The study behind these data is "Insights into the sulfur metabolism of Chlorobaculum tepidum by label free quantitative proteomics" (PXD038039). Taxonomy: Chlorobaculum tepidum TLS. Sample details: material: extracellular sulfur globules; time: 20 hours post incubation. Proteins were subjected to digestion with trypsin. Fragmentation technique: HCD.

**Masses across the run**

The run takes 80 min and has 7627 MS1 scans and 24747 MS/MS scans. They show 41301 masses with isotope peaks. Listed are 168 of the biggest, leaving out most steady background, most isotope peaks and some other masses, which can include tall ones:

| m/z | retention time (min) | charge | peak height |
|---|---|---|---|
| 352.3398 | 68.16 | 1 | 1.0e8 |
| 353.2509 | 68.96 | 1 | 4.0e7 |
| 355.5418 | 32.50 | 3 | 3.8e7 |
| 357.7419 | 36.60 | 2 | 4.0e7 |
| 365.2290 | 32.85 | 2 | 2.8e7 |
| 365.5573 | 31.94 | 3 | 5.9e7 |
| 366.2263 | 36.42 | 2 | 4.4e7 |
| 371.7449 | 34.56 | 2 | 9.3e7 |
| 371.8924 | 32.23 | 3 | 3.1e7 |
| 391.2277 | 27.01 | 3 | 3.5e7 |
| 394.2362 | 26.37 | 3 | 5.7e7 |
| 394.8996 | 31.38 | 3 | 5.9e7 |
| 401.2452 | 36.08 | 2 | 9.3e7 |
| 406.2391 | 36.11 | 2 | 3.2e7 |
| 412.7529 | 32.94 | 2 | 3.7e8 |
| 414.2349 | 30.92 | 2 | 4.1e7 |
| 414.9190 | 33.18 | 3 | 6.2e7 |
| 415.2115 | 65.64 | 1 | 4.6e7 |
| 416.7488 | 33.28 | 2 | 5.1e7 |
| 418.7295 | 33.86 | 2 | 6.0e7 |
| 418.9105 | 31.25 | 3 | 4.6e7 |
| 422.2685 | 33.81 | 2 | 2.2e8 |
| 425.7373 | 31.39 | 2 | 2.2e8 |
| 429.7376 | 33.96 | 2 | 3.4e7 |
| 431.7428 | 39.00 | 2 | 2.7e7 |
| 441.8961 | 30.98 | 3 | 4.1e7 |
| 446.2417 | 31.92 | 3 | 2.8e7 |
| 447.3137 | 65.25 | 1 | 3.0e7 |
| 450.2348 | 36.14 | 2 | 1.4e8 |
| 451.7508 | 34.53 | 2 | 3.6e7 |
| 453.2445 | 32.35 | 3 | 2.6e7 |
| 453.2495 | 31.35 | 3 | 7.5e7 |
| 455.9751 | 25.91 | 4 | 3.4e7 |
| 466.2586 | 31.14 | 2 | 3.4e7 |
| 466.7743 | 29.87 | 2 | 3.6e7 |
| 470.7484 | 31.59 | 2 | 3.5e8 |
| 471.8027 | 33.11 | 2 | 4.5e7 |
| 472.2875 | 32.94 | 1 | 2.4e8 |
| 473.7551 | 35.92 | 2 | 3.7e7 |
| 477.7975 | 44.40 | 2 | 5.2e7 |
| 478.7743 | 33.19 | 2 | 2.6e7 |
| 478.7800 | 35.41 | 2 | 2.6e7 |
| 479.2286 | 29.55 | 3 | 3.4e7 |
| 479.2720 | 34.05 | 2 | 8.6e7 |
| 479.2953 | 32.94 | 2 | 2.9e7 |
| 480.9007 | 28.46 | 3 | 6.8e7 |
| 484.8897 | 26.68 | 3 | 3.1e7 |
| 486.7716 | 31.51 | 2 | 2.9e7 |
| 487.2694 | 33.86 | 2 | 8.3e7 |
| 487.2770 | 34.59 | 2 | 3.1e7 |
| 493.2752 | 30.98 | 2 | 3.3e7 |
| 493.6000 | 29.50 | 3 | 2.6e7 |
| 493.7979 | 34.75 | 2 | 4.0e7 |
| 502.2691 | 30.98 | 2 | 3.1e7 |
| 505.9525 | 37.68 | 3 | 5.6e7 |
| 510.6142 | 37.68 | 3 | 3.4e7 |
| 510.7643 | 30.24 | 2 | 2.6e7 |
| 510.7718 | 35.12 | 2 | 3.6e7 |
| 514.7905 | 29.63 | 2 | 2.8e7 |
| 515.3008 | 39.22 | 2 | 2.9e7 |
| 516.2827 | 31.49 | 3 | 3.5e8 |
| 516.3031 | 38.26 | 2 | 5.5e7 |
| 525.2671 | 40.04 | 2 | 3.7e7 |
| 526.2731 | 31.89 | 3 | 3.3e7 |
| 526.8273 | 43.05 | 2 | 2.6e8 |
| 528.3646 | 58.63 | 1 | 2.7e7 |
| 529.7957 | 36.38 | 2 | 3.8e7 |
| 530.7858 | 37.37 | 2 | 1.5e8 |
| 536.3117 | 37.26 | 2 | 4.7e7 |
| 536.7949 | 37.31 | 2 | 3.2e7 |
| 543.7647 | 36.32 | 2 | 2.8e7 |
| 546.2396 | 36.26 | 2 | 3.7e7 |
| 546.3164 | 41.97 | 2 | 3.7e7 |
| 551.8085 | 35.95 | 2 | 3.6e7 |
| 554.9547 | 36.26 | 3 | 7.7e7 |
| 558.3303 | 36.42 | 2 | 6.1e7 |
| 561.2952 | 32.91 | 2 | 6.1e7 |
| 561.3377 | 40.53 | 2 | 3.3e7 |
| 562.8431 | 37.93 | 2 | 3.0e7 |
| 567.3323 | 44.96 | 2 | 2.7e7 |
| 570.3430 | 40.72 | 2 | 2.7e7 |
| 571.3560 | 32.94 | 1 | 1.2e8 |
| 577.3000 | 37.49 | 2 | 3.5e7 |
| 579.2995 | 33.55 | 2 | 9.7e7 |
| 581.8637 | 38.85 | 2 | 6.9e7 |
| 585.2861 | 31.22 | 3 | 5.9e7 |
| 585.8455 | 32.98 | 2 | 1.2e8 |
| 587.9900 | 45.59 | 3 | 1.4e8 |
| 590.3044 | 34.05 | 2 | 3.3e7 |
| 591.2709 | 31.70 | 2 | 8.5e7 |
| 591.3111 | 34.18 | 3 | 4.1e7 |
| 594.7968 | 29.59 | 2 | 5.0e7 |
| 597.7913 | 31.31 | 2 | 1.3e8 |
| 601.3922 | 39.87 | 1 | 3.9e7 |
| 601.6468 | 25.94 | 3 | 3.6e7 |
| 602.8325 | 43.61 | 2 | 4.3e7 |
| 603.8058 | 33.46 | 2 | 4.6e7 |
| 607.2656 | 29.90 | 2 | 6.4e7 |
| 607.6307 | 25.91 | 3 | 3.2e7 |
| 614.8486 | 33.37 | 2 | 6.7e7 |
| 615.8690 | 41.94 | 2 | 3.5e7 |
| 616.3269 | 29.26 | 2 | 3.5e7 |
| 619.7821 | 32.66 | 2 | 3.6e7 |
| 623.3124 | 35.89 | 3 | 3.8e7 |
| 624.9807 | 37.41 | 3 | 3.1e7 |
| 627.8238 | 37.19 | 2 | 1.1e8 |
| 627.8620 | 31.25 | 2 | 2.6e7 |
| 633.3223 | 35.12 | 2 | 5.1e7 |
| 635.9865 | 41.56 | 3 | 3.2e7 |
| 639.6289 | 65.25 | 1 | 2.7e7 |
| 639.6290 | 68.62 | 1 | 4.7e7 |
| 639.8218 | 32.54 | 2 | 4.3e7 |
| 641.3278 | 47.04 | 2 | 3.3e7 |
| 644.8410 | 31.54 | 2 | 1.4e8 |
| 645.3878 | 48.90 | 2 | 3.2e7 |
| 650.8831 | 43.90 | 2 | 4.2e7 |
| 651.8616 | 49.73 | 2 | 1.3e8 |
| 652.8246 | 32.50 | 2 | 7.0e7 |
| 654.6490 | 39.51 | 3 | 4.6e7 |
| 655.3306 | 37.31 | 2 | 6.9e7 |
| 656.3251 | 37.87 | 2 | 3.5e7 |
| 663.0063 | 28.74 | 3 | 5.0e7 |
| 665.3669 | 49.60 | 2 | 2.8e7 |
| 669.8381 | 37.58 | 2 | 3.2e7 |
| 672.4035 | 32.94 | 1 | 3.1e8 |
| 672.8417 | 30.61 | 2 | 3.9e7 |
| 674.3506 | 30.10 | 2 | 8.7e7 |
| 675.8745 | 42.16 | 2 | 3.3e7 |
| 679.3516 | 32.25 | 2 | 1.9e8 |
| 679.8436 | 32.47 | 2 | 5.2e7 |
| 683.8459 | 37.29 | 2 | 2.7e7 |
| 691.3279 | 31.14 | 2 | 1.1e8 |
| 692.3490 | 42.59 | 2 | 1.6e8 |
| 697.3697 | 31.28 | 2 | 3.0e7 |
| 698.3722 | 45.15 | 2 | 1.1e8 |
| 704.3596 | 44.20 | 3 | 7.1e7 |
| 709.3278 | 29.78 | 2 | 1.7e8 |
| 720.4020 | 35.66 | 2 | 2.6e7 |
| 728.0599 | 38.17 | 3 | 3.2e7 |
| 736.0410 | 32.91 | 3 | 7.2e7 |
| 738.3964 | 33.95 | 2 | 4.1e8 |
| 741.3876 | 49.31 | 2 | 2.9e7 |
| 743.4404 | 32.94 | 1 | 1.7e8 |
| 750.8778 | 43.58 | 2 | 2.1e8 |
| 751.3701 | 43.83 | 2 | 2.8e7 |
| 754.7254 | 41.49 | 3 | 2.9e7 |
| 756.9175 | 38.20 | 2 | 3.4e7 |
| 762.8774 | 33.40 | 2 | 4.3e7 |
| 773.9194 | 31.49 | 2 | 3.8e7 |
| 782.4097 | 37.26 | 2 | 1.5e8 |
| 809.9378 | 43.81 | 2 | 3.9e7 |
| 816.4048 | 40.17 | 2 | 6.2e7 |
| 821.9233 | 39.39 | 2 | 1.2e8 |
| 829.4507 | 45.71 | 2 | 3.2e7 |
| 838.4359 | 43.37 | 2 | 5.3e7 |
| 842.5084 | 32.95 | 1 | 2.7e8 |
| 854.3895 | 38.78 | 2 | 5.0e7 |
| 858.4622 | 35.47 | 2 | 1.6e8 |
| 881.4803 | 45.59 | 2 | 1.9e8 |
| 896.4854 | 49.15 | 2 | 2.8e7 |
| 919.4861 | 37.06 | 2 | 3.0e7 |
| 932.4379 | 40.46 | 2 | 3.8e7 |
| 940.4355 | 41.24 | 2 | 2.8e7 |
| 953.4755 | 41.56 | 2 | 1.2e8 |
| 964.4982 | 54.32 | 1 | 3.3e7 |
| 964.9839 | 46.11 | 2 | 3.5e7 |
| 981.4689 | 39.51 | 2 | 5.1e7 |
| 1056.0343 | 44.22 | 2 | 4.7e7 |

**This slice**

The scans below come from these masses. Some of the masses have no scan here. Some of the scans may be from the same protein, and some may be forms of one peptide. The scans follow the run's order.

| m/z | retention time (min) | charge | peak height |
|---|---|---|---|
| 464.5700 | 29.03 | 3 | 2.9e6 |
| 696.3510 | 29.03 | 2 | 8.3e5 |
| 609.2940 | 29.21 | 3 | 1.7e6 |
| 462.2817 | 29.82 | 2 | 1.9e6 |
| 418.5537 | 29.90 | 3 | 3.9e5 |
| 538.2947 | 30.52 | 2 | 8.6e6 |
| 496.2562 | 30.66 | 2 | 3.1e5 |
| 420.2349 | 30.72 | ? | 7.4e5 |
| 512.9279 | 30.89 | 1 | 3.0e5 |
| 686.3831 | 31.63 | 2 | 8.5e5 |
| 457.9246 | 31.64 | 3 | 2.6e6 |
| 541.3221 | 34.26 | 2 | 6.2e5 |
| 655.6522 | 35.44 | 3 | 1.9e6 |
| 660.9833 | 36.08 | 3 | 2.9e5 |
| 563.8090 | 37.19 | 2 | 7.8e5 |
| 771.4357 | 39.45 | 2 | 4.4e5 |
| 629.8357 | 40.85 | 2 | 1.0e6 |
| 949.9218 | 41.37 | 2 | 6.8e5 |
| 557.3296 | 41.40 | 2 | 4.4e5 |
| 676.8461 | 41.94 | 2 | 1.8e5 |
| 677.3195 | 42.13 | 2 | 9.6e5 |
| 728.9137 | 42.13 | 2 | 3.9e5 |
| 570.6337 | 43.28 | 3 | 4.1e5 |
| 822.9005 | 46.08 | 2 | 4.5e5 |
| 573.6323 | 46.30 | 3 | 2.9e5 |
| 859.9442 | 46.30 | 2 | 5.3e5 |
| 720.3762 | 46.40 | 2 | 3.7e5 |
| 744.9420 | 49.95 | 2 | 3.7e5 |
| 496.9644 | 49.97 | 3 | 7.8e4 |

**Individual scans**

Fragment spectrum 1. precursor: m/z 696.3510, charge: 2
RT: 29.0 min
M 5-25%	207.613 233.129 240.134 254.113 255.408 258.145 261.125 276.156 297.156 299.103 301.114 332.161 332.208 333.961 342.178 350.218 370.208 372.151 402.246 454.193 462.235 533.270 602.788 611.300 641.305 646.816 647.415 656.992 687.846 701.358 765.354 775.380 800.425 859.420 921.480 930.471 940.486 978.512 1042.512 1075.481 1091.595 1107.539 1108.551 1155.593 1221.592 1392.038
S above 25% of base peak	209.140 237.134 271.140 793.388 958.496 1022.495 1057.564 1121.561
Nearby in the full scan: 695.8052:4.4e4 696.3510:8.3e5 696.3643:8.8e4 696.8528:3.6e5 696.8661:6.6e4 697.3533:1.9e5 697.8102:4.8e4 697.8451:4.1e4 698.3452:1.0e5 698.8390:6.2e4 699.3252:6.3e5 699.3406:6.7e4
Proposed sequence: VANGEKPYAWEK, firm, 99%
Protein: L-cysteine S-thiosulfotransferase subunit SoxA (soxA, Q8KDM7)
Annotation: 793.388 = y6, 611.300 = y10^2+, 258.145 = y2-H2O, 276.156 = y2, 462.235 = y3, 646.816 = y11^2+, 921.480 = y7, 930.471 = b9, 775.380 = y6-H2O, 332.161 = PYA internal, 301.114 = NGE internal, 1221.592 = y10, 1108.551 = y9 13C, 1107.539 = y9, 342.178 = b4, 687.846 = precursor-NH3^2+, 533.270 = y4, 859.420 = b8, 372.151 = ANGE internal, 454.193 = b5-NH3, 602.788 = y10-NH3^2+

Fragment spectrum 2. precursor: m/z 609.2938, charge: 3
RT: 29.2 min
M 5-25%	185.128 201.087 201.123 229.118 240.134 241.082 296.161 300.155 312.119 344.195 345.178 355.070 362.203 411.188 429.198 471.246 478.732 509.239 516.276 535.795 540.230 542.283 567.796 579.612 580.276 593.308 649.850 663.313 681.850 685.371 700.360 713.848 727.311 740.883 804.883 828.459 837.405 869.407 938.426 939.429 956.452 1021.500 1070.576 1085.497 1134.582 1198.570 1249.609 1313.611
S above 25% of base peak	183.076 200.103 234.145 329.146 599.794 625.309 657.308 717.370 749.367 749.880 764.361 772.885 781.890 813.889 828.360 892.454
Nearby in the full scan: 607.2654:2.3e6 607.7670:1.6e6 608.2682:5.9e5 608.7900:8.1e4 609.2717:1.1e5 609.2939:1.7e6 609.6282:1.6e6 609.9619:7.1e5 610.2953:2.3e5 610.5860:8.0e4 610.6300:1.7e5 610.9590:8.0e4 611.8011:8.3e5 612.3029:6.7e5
Proposed sequence: AQEALDLEKTM[Oxidation]AM[Oxidation]QSK, firm, 99%
Protein: Signal recognition particle protein (ffh, Q8KD87)
Annotation: 200.103 = b2, 183.076 = b2-NH3, 781.890 = y14-CH4SO^2+, 813.889 = y14^2+, 657.308 = y11^2+, 764.361 = y7-CH4SO, 828.360 = y7, 717.370 = y13-CH4SO^2+, 329.146 = b3, 749.367 = y13^2+, 625.309 = y11-CH4SO^2+, 599.794 = y10^2+, 892.454 = y8-CH4SO, 234.145 = y2, 681.850 = y12-CH4SO^2+, 1021.500 = y9-CH4SO, 229.118 = LD internal, 300.155 = ALD internal, 956.452 = y8, 713.848 = y12^2+, 804.883 = y14-H2O^2+, 312.119 = b3-NH3, 429.198 = EALD internal, 1085.497 = y9, 201.087 = EA internal, 869.407 = y15-NH3^2+, 663.313 = y6-CH4SO, 580.276 = y5, 201.123 = LD-CO internal, 1249.609 = y11-CH4SO, 567.796 = y10-CH4SO^2+, 939.429 = y8-NH3, 1134.582 = y10-CH4SO, 516.276 = y5-CH4SO, 509.239 = y4, 1198.570 = y10, 344.195 = y3-H2O, 478.732 = y8^2+, 1313.611 = y11, 727.311 = y6, 471.246 = LDLE internal, 185.128 = AL internal, 345.178 = y3-NH3, 362.203 = y3

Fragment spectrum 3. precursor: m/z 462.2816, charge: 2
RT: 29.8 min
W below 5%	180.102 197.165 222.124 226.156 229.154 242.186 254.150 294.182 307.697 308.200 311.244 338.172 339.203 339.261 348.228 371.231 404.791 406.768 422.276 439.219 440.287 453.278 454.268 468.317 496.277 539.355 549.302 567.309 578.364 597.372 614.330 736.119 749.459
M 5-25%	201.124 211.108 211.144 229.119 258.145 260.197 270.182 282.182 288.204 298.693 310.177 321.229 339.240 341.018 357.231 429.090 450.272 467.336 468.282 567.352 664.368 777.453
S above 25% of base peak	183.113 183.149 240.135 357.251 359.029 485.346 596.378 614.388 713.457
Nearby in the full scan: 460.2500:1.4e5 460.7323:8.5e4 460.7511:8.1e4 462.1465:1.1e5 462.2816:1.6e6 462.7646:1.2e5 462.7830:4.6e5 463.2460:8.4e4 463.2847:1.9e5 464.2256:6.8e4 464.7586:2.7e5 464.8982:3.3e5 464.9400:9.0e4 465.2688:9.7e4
Proposed sequence: [Gln->pyro-Glu]-QVVEKPIK, firm, 99%
Protein: Signal recognition particle protein (ffh, Q8KD87)
Annotation: 357.251 = y3, 183.113 = a2, 614.388 = y5, 485.346 = y4, 713.457 = y6, 240.135 = EK-H2O internal, 183.149 = PI-CO internal, 596.378 = y5-H2O, 339.240 = y3-H2O, 310.177 = b3, 211.144 = PI internal, 357.231 = y6^2+, 229.119 = VE internal, 282.182 = a3, 260.197 = y2, 664.368 = b6, 467.336 = y4-H2O, 468.282 = EKPI internal, 298.693 = y5-H2O^2+, 258.145 = EK internal, 211.108 = b2, 201.124 = VE-CO internal, 777.453 = b7, 406.768 = y7^2+, 439.219 = b4, 226.156 = KP internal, 453.278 = precursor-H2O^2+, 749.459 = a7, 567.309 = b5, 468.317 = y4-NH3, 549.302 = b5-H2O, 454.268 = VEKP internal, 348.228 = y6-H2O^2+, 242.186 = y2-H2O, 307.697 = y5^2+

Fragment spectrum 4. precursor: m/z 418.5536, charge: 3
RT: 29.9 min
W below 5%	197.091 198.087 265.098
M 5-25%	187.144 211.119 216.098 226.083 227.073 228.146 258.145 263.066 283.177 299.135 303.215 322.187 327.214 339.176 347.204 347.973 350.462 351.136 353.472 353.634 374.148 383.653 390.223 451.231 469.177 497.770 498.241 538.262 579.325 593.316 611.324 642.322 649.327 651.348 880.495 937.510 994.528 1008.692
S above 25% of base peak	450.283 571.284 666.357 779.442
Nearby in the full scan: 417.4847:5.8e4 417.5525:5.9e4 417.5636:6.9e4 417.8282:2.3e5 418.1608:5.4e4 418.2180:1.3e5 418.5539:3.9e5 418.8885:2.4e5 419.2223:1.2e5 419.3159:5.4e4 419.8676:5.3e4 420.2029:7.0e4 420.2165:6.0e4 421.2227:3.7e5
Proposed sequence: SATGGTLSEFRK, firm, 99%
Protein: Phosphoglucomutase/phosphomannomutase family protein (CT0260, Q8KFR2)
Annotation: 666.357 = y5, 779.442 = y6, 450.283 = y3, 216.098 = TGG internal, 579.325 = y4, 497.770 = y9^2+, 299.135 = b4-H2O, 994.528 = y9, 880.495 = y7, 303.215 = y2, 937.510 = y8, 390.223 = y6^2+, 649.327 = y5-NH3, 198.087 = TGG-H2O internal

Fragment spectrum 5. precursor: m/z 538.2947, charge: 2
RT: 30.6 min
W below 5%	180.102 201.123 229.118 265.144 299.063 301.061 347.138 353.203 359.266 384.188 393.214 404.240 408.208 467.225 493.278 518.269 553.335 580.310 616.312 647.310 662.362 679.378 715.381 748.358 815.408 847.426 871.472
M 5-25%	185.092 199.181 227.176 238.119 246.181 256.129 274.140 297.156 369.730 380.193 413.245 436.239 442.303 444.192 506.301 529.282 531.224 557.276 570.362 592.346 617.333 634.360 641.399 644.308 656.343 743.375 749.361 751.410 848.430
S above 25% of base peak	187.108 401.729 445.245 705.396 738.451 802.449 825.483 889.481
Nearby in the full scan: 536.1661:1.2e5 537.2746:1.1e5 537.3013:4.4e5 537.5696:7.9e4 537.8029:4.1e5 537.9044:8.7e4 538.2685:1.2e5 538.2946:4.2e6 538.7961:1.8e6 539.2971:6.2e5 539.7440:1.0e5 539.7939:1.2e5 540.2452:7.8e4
Proposed sequence: SVSPAQM[Oxidation]IVK, firm, 99%
Protein: Signal recognition particle protein (ffh, Q8KD87)
Annotation: 401.729 = y7^2+, 187.108 = b2, 889.481 = y8, 802.449 = y7, 825.483 = y8-CH4SO, 705.396 = y6, 738.451 = y7-CH4SO, 445.245 = y8^2+, 634.360 = y5, 274.140 = b3, 641.399 = y6-CH4SO, 369.730 = y7-CH4SO^2+, 185.092 = SP internal, 557.276 = PAQM[Oxidation]I internal, 444.192 = PAQM[Oxidation] internal, 297.156 = PAQ internal, 413.245 = y8-CH4SO^2+, 656.343 = PAQM[Oxidation]IV internal, 506.301 = y4, 570.362 = y5-CH4SO, 442.303 = y4-CH4SO, 246.181 = y2, 256.129 = b3-H2O, 617.333 = y5-NH3, 436.239 = y8-H2O^2+, 384.188 = SPAQ internal, 359.266 = y3, 871.472 = y8-H2O, 353.203 = y6^2+, 393.214 = y7-NH3^2+, 347.138 = AQM[Oxidation] internal

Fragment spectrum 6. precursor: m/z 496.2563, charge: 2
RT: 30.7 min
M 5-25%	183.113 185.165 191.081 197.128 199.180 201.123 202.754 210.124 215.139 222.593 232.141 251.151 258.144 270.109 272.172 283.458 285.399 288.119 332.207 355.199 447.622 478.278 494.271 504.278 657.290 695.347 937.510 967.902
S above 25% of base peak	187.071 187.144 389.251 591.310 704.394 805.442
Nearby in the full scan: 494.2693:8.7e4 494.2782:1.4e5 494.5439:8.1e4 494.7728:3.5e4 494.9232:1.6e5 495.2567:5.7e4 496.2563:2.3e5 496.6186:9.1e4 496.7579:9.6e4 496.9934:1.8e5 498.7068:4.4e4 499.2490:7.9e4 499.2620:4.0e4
Proposed sequence: GETLSDTIR, firm, 99%
Protein: Aspartate carbamoyltransferase catalytic subunit (pyrB, Q8KBI7)
Annotation: 591.310 = y5, 805.442 = y7, 704.394 = y6, 187.071 = b2, 389.251 = y3, 187.144 = TL-CO internal, 504.278 = y4, 270.109 = b3-H2O, 215.139 = TL internal, 201.123 = LS internal, 197.128 = TL-H2O internal, 288.119 = b3, 183.113 = LS-H2O internal

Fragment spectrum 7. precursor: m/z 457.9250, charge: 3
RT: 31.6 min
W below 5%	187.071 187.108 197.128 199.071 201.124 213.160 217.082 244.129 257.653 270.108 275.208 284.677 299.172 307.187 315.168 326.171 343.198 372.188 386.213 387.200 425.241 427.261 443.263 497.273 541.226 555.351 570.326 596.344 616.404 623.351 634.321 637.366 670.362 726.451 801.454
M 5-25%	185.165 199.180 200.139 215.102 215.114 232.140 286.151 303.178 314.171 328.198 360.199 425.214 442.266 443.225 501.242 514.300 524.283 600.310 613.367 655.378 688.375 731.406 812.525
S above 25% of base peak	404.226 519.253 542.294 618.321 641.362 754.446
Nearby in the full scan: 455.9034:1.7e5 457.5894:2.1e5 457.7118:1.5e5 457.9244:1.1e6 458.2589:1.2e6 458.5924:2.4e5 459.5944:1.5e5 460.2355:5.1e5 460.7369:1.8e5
Proposed sequence: AGAKDVVIVDTAGR, firm, 99%
Protein: Signal recognition particle protein (ffh, Q8KD87)
Annotation: 519.253 = y5, 641.362 = b7, 404.226 = y4, 618.321 = y6, 542.294 = b6, 754.446 = b8, 501.242 = y5-H2O, 443.225 = b5, 731.406 = y7, 303.178 = y3, 185.165 = VI-CO internal, 600.310 = y6-H2O, 613.367 = a7, 215.102 = DV internal, 215.114 = y2-NH3, 232.140 = y2, 514.300 = a6, 425.214 = b5-H2O, 286.151 = y3-NH3, 442.266 = KDVV internal, 314.171 = DVV internal, 328.198 = b4, 200.139 = AK internal, 524.283 = b6-H2O, 244.129 = KD internal, 623.351 = b7-H2O, 726.451 = a8, 427.261 = b9^2+, 343.198 = KDV internal, 187.108 = DV-CO internal, 199.071 = DT-H2O internal, 213.160 = VI internal, 386.213 = y4-H2O, 217.082 = DT internal, 387.200 = y4-NH3, 315.168 = AKD internal, 372.188 = GAKD internal

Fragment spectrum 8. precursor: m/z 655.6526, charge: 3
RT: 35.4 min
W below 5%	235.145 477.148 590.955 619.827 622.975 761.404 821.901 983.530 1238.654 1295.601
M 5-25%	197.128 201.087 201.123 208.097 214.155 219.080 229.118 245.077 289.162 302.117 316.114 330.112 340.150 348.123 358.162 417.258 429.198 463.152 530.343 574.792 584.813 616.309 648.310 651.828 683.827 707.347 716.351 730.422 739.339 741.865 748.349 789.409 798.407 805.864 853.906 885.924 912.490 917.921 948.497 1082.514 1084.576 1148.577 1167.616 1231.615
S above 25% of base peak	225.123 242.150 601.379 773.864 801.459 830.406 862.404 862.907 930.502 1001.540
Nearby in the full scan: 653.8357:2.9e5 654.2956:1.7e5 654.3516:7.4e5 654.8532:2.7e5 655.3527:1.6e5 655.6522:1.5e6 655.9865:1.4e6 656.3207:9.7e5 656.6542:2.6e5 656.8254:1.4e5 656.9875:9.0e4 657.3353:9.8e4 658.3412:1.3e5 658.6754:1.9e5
Proposed sequence: LQIDEAM[Oxidation]M[Oxidation]AEAEALKNR, firm, 99%
Protein: Signal recognition particle protein (ffh, Q8KD87)
Annotation: 242.150 = b2, 801.459 = y7, 1001.540 = y9, 930.502 = y8, 830.406 = y15-CH4SO^2+, 225.123 = b2-NH3, 862.907 = y15^2+ 13C, 601.379 = y5, 773.864 = y14-CH4SO^2+, 862.404 = y15^2+, 730.422 = y6, 1084.576 = y10-CH4SO, 805.864 = y14^2+, 417.258 = y3, 289.162 = y2, 530.343 = y4, 316.114 = DEA internal, 651.828 = y12-CH4SO^2+, 648.310 = y11^2+, 1148.577 = y10, 683.827 = y12^2+, 214.155 = a2, 616.309 = y11-CH4SO^2+, 245.077 = DE internal, 748.349 = y13^2+, 1231.615 = y11-CH4SO, 201.123 = ID-CO internal, 229.118 = ID internal, 716.351 = y13-CH4SO^2+, 574.792 = y10^2+, 358.162 = IDE internal, 917.921 = y16-NH3^2+, 201.087 = EA internal, 429.198 = IDEA internal, 330.112 = EAM[Oxidation]-H2O internal, 348.123 = EAM[Oxidation] internal, 912.490 = y8-H2O, 340.150 = IDE-H2O internal, 739.339 = y13-H2O^2+, 463.152 = DEAM[Oxidation] internal, 219.080 = AM[Oxidation] internal, 983.530 = y9-H2O, 1295.601 = y11

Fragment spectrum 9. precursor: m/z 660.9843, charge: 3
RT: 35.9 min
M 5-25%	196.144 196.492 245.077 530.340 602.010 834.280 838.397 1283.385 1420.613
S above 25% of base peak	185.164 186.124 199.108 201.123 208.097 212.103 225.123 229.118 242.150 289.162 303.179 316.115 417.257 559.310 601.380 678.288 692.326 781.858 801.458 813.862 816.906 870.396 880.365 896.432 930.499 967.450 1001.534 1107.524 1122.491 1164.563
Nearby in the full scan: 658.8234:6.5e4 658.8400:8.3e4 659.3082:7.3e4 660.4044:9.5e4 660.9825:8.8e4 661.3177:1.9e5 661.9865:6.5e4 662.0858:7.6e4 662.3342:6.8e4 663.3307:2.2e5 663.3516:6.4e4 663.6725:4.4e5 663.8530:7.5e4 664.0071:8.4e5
Relative to scan 8, the neutral mass is about 16.00 Da heavier. Recurring here: that scan's b2, y2, y3, y4, y5, y7, y8 and y9. Moved by the same mass, divided by the ion's charge: that scan's y10 to 1164.563, y14^2+ to 813.862, y15^2+ to 870.396.
Proposed sequence: LQIDEAM[Oxidation]M[Dioxidation]AEAEALKNR, good, 90%
Protein: Signal recognition particle protein (ffh, Q8KD87)
Annotation: 242.150 = b2, 801.458 = y7, 225.123 = b2-NH3, 601.380 = y5, 1001.534 = y9, 930.499 = y8, 813.862 = y14^2+, 417.257 = y3, 229.118 = ID internal, 289.162 = y2, 1164.563 = y10, 201.123 = ID-CO internal, 781.858 = y14-CH4SO^2+, 870.396 = y15^2+, 316.115 = DEA internal, 530.340 = y4, 245.077 = DE internal, 838.397 = y15-CH4SO^2+

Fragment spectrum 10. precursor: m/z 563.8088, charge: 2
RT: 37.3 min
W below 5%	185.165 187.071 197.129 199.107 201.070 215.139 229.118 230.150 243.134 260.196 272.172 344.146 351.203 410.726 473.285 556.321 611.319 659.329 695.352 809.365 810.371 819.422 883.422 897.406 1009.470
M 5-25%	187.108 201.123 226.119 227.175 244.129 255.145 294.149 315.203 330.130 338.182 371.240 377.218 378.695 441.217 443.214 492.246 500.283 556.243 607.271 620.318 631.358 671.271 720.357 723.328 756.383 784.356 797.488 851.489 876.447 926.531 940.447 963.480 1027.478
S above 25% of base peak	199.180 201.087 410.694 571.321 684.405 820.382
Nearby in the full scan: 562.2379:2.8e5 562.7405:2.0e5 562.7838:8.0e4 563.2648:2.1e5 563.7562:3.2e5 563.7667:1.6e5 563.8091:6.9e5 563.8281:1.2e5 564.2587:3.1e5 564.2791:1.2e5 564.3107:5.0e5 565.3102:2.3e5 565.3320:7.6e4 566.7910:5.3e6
Proposed sequence: AEELIAEVPR, firm, 99%
Protein: Peptidyl-prolyl cis-trans isomerase (CT1896, Q8KB93)
Annotation: 571.321 = y5, 684.405 = y6, 201.087 = b2, 756.383 = b7, 330.130 = b3, 797.488 = y7, 926.531 = y8, 500.283 = y4, 371.240 = y3, 443.214 = b4, 255.145 = y2-NH3, 272.172 = y2
Probably mixed in: VSGVLDDFM[Oxidation]K, charge 2, m/z 563.78; its peaks: 187.108 = b2, 244.129 = b3, 294.149 = y2, 441.217 = y3, 556.243 = y4, 671.271 = y5, 784.356 = y6, 883.422 = y7, 940.447 = y8, 1027.478 = y9

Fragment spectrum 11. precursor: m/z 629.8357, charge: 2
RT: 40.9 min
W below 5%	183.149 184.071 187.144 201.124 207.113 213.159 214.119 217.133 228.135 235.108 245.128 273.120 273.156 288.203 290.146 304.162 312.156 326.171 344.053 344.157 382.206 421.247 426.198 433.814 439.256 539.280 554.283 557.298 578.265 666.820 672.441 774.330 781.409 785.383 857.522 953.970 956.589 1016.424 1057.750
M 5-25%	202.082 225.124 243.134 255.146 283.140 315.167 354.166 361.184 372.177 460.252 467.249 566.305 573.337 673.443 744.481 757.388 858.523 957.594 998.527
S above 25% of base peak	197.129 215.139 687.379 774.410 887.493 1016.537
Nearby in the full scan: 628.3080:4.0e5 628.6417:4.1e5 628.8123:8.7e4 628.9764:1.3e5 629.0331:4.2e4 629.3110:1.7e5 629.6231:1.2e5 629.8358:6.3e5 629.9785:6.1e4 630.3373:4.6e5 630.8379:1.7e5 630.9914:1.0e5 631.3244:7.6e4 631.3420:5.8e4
Proposed sequence: EIEISNLVADR, firm, 99%
Protein: Aspartate carbamoyltransferase catalytic subunit (pyrB, Q8KBI7)
Annotation: 774.410 = y7, 215.139 = a2, 1016.537 = y9, 887.493 = y8, 687.379 = y6, 243.134 = b2, 460.252 = y4, 361.184 = y3, 225.124 = b2-H2O, 354.166 = b3-H2O, 573.337 = y5, 372.177 = b3, 757.388 = y7-NH3, 998.527 = y9-H2O, 467.249 = b4-H2O, 202.082 = SN internal, 315.167 = ISN internal, 344.157 = y3-NH3, 201.124 = IS internal, 184.071 = SN-H2O internal, 781.409 = b7-H2O, 290.146 = y2, 273.120 = y2-NH3, 554.283 = b5-H2O, 213.159 = LV internal, 228.135 = NL internal

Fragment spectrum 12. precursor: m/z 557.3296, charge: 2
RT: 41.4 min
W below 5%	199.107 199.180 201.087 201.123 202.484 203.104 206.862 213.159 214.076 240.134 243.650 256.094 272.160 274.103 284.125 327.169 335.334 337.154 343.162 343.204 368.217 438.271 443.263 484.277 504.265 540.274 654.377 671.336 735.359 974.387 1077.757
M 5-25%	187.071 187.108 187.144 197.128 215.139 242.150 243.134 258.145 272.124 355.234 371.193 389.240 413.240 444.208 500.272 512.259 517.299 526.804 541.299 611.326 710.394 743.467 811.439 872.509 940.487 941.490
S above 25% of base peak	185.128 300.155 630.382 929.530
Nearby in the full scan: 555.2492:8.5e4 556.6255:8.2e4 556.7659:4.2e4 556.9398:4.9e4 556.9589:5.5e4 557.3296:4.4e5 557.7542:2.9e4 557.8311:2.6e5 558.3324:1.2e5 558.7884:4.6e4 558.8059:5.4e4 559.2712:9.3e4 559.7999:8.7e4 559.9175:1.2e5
Proposed sequence: ALGEIIQLEK, firm, 99%
Protein: Type I restriction system specificity protein (hsdS-2, Q8KBA9)
Annotation: 929.530 = y8, 630.382 = y5, 185.128 = b2, 300.155 = LGE internal, 743.467 = y6, 242.150 = b3, 187.071 = GE internal, 517.299 = y4, 215.139 = EI-CO internal, 371.193 = b4, 389.240 = y3, 872.509 = y7, 355.234 = IIQ internal, 500.272 = y4-NH3, 413.240 = LGEI internal, 243.134 = EI internal, 258.145 = y2-H2O, 484.277 = b5

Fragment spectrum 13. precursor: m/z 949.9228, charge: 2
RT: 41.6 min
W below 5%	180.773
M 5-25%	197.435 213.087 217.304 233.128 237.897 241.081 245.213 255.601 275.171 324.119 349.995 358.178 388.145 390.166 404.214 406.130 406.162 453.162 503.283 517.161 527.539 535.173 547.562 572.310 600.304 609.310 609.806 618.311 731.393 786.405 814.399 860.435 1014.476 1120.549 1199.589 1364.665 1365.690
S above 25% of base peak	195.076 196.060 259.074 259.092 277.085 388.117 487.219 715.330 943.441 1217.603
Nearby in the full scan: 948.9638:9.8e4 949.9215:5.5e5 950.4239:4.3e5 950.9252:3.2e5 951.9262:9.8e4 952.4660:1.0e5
Proposed sequence: EM[Oxidation]EEFPPYELDVEAGK, firm, 99%
Protein: L-cysteine S-thiosulfotransferase subunit SoxA (soxA, Q8KDM7)
Annotation: 1217.603 = y11, 259.074 = b2-H2O, 388.117 = b3-H2O, 715.330 = PPYELD internal, 277.085 = b2, 487.219 = PPYE internal, 259.092 = EE internal, 1120.549 = y10, 600.304 = y6-H2O, 517.161 = b4-H2O, 241.081 = EE-H2O internal, 618.311 = y6, 275.171 = y3, 860.435 = y8, 406.162 = EEF internal, 213.087 = b2-CH4SO, 406.130 = b3, 390.166 = PYE internal, 404.214 = y4, 1364.665 = y12, 503.283 = y5, 731.393 = y7, 358.178 = PPY internal, 1199.589 = y11-H2O, 535.173 = b4, 609.310 = y11^2+

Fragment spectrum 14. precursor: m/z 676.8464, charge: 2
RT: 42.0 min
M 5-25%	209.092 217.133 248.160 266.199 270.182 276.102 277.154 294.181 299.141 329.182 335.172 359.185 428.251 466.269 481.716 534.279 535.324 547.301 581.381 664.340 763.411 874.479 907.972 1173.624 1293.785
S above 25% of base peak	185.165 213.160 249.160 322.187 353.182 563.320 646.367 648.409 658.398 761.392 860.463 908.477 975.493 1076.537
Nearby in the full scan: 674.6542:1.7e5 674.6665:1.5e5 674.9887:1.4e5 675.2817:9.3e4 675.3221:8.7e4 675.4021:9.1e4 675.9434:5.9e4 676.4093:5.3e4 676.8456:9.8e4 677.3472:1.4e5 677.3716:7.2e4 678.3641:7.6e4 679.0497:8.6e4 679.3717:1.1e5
Proposed sequence: YLTDPVGAVDFR, firm, 99%
Protein: Heme chaperone HemW (CT2010, Q8KAY8)
Annotation: 860.463 = y8, 249.160 = a2, 322.187 = y2, 1076.537 = y10, 975.493 = y9, 277.154 = b2, 763.411 = y7, 664.340 = y6

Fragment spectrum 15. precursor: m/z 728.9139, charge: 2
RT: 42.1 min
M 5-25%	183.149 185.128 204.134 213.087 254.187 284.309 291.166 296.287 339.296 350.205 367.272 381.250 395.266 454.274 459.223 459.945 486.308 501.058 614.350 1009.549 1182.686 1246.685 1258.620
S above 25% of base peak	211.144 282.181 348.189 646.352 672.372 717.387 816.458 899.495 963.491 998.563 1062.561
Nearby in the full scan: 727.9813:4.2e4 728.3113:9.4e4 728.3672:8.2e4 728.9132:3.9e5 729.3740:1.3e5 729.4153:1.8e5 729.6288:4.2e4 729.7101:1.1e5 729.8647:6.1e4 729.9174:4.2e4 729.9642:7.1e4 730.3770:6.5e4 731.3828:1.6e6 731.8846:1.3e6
Proposed sequence: IPAIVM[Oxidation]VAGLQGSGK, firm, 99%
Protein: Signal recognition particle protein (ffh, Q8KD87)
Annotation: 282.181 = b3, 672.372 = y14^2+, 998.563 = y11-CH4SO, 1062.561 = y11, 816.458 = y9, 646.352 = y7, 899.495 = y10-CH4SO, 963.491 = y10, 717.387 = y8, 211.144 = b2, 348.189 = y4, 395.266 = b4, 1182.686 = y13-CH4SO, 1246.685 = y13, 183.149 = a2, 367.272 = a4, 381.250 = PAIV internal, 291.166 = y3, 204.134 = y2, 459.223 = y5-NH3, 254.187 = a3, 185.128 = AI internal

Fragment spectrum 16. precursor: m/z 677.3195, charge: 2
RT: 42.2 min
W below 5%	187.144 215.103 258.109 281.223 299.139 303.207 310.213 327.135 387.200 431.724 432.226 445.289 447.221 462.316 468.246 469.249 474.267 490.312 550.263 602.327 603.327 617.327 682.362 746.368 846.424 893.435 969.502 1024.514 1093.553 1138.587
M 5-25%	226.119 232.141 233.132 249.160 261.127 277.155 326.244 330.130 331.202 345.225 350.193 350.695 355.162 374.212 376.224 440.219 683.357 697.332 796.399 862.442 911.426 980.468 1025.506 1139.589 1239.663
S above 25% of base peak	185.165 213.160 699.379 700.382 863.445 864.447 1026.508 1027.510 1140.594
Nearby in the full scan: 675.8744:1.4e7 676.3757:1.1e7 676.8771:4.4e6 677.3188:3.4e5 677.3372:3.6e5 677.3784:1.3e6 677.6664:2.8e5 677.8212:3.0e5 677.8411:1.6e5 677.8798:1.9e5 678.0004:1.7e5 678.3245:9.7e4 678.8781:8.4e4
Proposed sequence: VDDLDVFYPDR, good, 90%
Protein: Signal recognition particle protein (ffh, Q8KD87)
Annotation: 911.426 = y7, 697.332 = y5, 330.130 = b3, 796.399 = y6, 550.263 = y4, 387.200 = y3, 215.103 = b2, 1024.514 = y8
Probably mixed in: LVLYYPQEIGR, charge 2, m/z 675.87; its peaks: 213.160 = b2, 232.141 = y2, 326.244 = b3, 345.225 = y3, 474.267 = y4, 602.327 = y5, 699.379 = y6, 862.442 = y7, 1025.506 = y8, 1138.587 = y9

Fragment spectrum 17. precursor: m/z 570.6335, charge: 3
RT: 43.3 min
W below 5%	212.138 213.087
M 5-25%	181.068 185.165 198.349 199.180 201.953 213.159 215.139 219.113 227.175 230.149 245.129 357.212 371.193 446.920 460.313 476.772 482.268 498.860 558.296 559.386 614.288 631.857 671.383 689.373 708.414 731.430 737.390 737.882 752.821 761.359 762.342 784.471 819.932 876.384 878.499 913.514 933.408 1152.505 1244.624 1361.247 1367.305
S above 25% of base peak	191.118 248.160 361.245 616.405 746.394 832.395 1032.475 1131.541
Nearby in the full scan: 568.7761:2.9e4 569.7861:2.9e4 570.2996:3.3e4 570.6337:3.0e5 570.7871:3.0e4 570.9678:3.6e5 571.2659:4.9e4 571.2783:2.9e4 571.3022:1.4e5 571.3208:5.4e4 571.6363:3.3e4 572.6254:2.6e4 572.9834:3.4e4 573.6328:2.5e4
Proposed sequence: AFNDRLDFDGVVLTK, firm, 99%
Protein: Signal recognition particle protein (ffh, Q8KD87)
Annotation: 191.118 = a2, 746.394 = y13^2+, 248.160 = y2, 361.245 = y3, 832.395 = b7, 616.405 = y6, 219.113 = b2, 460.313 = y4, 731.430 = y7, 689.373 = y12^2+, 878.499 = y8, 631.857 = y11^2+, 215.139 = LT internal, 819.932 = y14^2+, 213.159 = VL internal, 737.390 = y13-H2O^2+, 230.149 = y2-H2O, 185.165 = VL-CO internal, 737.882 = y13-NH3^2+, 371.193 = DGVV internal, 559.386 = y5, 357.212 = y7-H2O^2+

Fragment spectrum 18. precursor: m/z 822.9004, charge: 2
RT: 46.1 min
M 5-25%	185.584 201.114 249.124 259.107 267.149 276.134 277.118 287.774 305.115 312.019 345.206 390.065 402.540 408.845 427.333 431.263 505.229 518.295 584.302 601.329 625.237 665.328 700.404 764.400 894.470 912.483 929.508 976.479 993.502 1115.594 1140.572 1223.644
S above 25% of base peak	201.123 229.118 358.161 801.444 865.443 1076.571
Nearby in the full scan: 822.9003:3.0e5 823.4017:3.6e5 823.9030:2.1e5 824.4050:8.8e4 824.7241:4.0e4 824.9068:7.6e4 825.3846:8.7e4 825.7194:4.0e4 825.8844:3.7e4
Proposed sequence: DLEFFQTVM[Oxidation]SNGLK, firm, 99%
Protein: L-cysteine S-thiosulfotransferase subunit SoxA (soxA, Q8KDM7)
Annotation: 201.123 = a2, 229.118 = b2, 358.161 = b3, 865.443 = y8, 801.444 = y8-CH4SO, 1076.571 = y10-CH4SO, 1223.644 = y11-CH4SO, 929.508 = y9-CH4SO, 665.328 = y6, 601.329 = y6-CH4SO, 993.502 = y9, 1140.572 = y10, 518.295 = y5, 976.479 = y9-NH3, 276.134 = FQ internal, 505.229 = b4, 764.400 = y7, 249.124 = EF-CO internal, 700.404 = y7-CH4SO, 277.118 = EF internal, 431.263 = y4, 259.107 = EF-H2O internal

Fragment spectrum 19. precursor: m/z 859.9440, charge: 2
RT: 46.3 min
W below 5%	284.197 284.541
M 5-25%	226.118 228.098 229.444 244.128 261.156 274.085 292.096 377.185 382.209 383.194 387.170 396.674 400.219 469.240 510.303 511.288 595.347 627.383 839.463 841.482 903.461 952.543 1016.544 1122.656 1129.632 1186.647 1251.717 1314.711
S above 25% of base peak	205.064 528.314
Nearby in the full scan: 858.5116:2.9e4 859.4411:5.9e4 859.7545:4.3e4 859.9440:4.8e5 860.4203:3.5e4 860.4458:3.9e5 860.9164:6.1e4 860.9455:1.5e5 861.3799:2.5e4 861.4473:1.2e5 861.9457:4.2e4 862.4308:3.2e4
Proposed sequence: M[Oxidation]GSIQGLIEM[Oxidation]VPGLNK, firm, 99%
Protein: Signal recognition particle protein (ffh, Q8KD87)
Annotation: 528.314 = y5, 205.064 = b2, 1186.647 = y11, 274.085 = b3-H2O, 292.096 = b3, 1016.544 = y9, 261.156 = y2, 1122.656 = y11-CH4SO, 627.383 = y6, 903.461 = y8, 382.209 = PGLN internal, 952.543 = y9-CH4SO, 387.170 = b4-H2O, 839.463 = y8-CH4SO, 511.288 = y5-NH3, 1314.711 = y12, 244.128 = y2-NH3, 228.098 = b3-CH4SO, 1129.632 = y10, 469.240 = b5-CH4SO, 284.197 = GLI internal

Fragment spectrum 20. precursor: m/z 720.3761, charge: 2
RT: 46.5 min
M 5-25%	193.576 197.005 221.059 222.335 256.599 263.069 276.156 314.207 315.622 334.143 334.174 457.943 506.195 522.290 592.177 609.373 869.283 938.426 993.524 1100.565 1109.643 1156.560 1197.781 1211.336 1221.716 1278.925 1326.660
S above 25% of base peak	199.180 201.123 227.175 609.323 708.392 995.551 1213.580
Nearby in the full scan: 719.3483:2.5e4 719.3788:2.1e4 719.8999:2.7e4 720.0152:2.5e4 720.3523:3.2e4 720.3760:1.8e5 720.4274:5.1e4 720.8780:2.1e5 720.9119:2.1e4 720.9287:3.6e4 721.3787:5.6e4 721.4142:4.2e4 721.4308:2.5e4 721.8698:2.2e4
Proposed sequence: ILGM[Dioxidation]GDIVSFVEK, good, 90%
Protein: Signal recognition particle protein (ffh, Q8KD87)
Annotation: 199.180 = a2, 1213.580 = y11, 609.323 = y5, 227.175 = b2, 708.392 = y6, 993.524 = y9, 1326.660 = y12, 1156.560 = y10, 522.290 = y4, 276.156 = y2, 221.059 = GM[Dioxidation] internal, 334.143 = LGM[Dioxidation] internal, 334.174 = VSF internal

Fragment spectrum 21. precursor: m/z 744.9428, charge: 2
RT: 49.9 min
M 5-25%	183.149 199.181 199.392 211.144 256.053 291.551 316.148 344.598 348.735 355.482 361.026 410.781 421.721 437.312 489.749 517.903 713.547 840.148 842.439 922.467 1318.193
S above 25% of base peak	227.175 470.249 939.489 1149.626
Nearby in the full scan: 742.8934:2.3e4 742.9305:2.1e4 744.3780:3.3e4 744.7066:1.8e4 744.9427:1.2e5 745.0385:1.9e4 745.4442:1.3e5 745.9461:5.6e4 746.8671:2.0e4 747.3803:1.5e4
Proposed sequence: ILIPIPPLAEQER, good, 90%
Protein: Type I restriction system specificity protein (hsdS-2, Q8KBA9)
Annotation: 470.249 = y8^2+, 1149.626 = y10, 939.489 = y8, 227.175 = b2, 183.149 = IP-CO internal, 199.181 = a2, 842.439 = y7, 421.721 = y7^2+, 922.467 = y8-NH3, 211.144 = IP internal, 437.312 = b4

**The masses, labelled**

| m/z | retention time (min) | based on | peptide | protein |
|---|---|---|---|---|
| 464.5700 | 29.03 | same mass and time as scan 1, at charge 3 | VANGEKPYAWEK | soxA |
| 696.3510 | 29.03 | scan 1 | VANGEKPYAWEK | soxA |
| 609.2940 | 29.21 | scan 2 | AQEALDLEKTM[Oxidation]AM[Oxidation]QSK | ffh |
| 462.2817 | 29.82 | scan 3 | [Gln->pyro-Glu]-QVVEKPIK | ffh |
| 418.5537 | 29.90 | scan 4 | SATGGTLSEFRK | Phosphoglucomutase/phosphomannomutase family protein (Q8KFR2) |
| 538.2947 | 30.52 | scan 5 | SVSPAQM[Oxidation]IVK | ffh |
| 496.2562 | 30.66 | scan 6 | GETLSDTIR | pyrB |
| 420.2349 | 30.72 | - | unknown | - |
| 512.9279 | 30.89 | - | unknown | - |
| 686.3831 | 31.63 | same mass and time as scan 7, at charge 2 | AGAKDVVIVDTAGR | ffh |
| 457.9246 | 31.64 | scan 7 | AGAKDVVIVDTAGR | ffh |
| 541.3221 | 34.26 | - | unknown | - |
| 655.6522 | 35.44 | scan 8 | LQIDEAM[Oxidation]M[Oxidation]AEAEALKNR | ffh |
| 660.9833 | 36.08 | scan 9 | LQIDEAM[Oxidation]M[Dioxidation]AEAEALKNR | ffh |
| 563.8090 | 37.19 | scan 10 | AEELIAEVPR | Peptidyl-prolyl cis-trans isomerase (Q8KB93) |
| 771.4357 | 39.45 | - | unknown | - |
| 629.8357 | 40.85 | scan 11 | EIEISNLVADR | pyrB |
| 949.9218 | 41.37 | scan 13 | EM[Oxidation]EEFPPYELDVEAGK | soxA |
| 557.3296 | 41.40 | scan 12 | ALGEIIQLEK | hsdS-2 |
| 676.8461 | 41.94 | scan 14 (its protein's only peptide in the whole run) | YLTDPVGAVDFR | Heme chaperone HemW (Q8KAY8) (rests on one peptide) |
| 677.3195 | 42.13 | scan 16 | VDDLDVFYPDR | ffh |
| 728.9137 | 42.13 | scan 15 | IPAIVM[Oxidation]VAGLQGSGK | ffh |
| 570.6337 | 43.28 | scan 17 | AFNDRLDFDGVVLTK | ffh |
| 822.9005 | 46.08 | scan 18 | DLEFFQTVM[Oxidation]SNGLK | soxA |
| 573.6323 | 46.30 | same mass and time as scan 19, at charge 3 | M[Oxidation]GSIQGLIEM[Oxidation]VPGLNK | ffh |
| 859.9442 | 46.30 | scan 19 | M[Oxidation]GSIQGLIEM[Oxidation]VPGLNK | ffh |
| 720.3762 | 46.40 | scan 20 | ILGM[Dioxidation]GDIVSFVEK | ffh |
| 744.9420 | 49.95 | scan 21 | ILIPIPPLAEQER | hsdS-2 |
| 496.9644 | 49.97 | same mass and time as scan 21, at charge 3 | ILIPIPPLAEQER | hsdS-2 |

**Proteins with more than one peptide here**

- Scans 1, 13 and 18: 3 peptides of L-cysteine S-thiosulfotransferase subunit SoxA (soxA, Q8KDM7). These scans cover residues 75-90, 139-150 and 265-278 of its 286 residues.
- Scans 2, 3, 5, 7, 8, 9, 15, 16, 17, 19 and 20: 10 peptides of Signal recognition particle protein (ffh, Q8KD87). These scans cover residues 67-76, 100-114, 180-210, 234-248, 263-270, 278-288, 293-321 and 342-357 of its 449 residues.
- Scans 6 and 11: 2 peptides of Aspartate carbamoyltransferase catalytic subunit (pyrB, Q8KBI7). These scans cover residues 84-92 and 266-276 of its 308 residues.
- Scans 12 and 21: 2 peptides of Type I restriction system specificity protein (hsdS-2, Q8KBA9). These scans cover residues 20-29 and 392-404 of its 474 residues.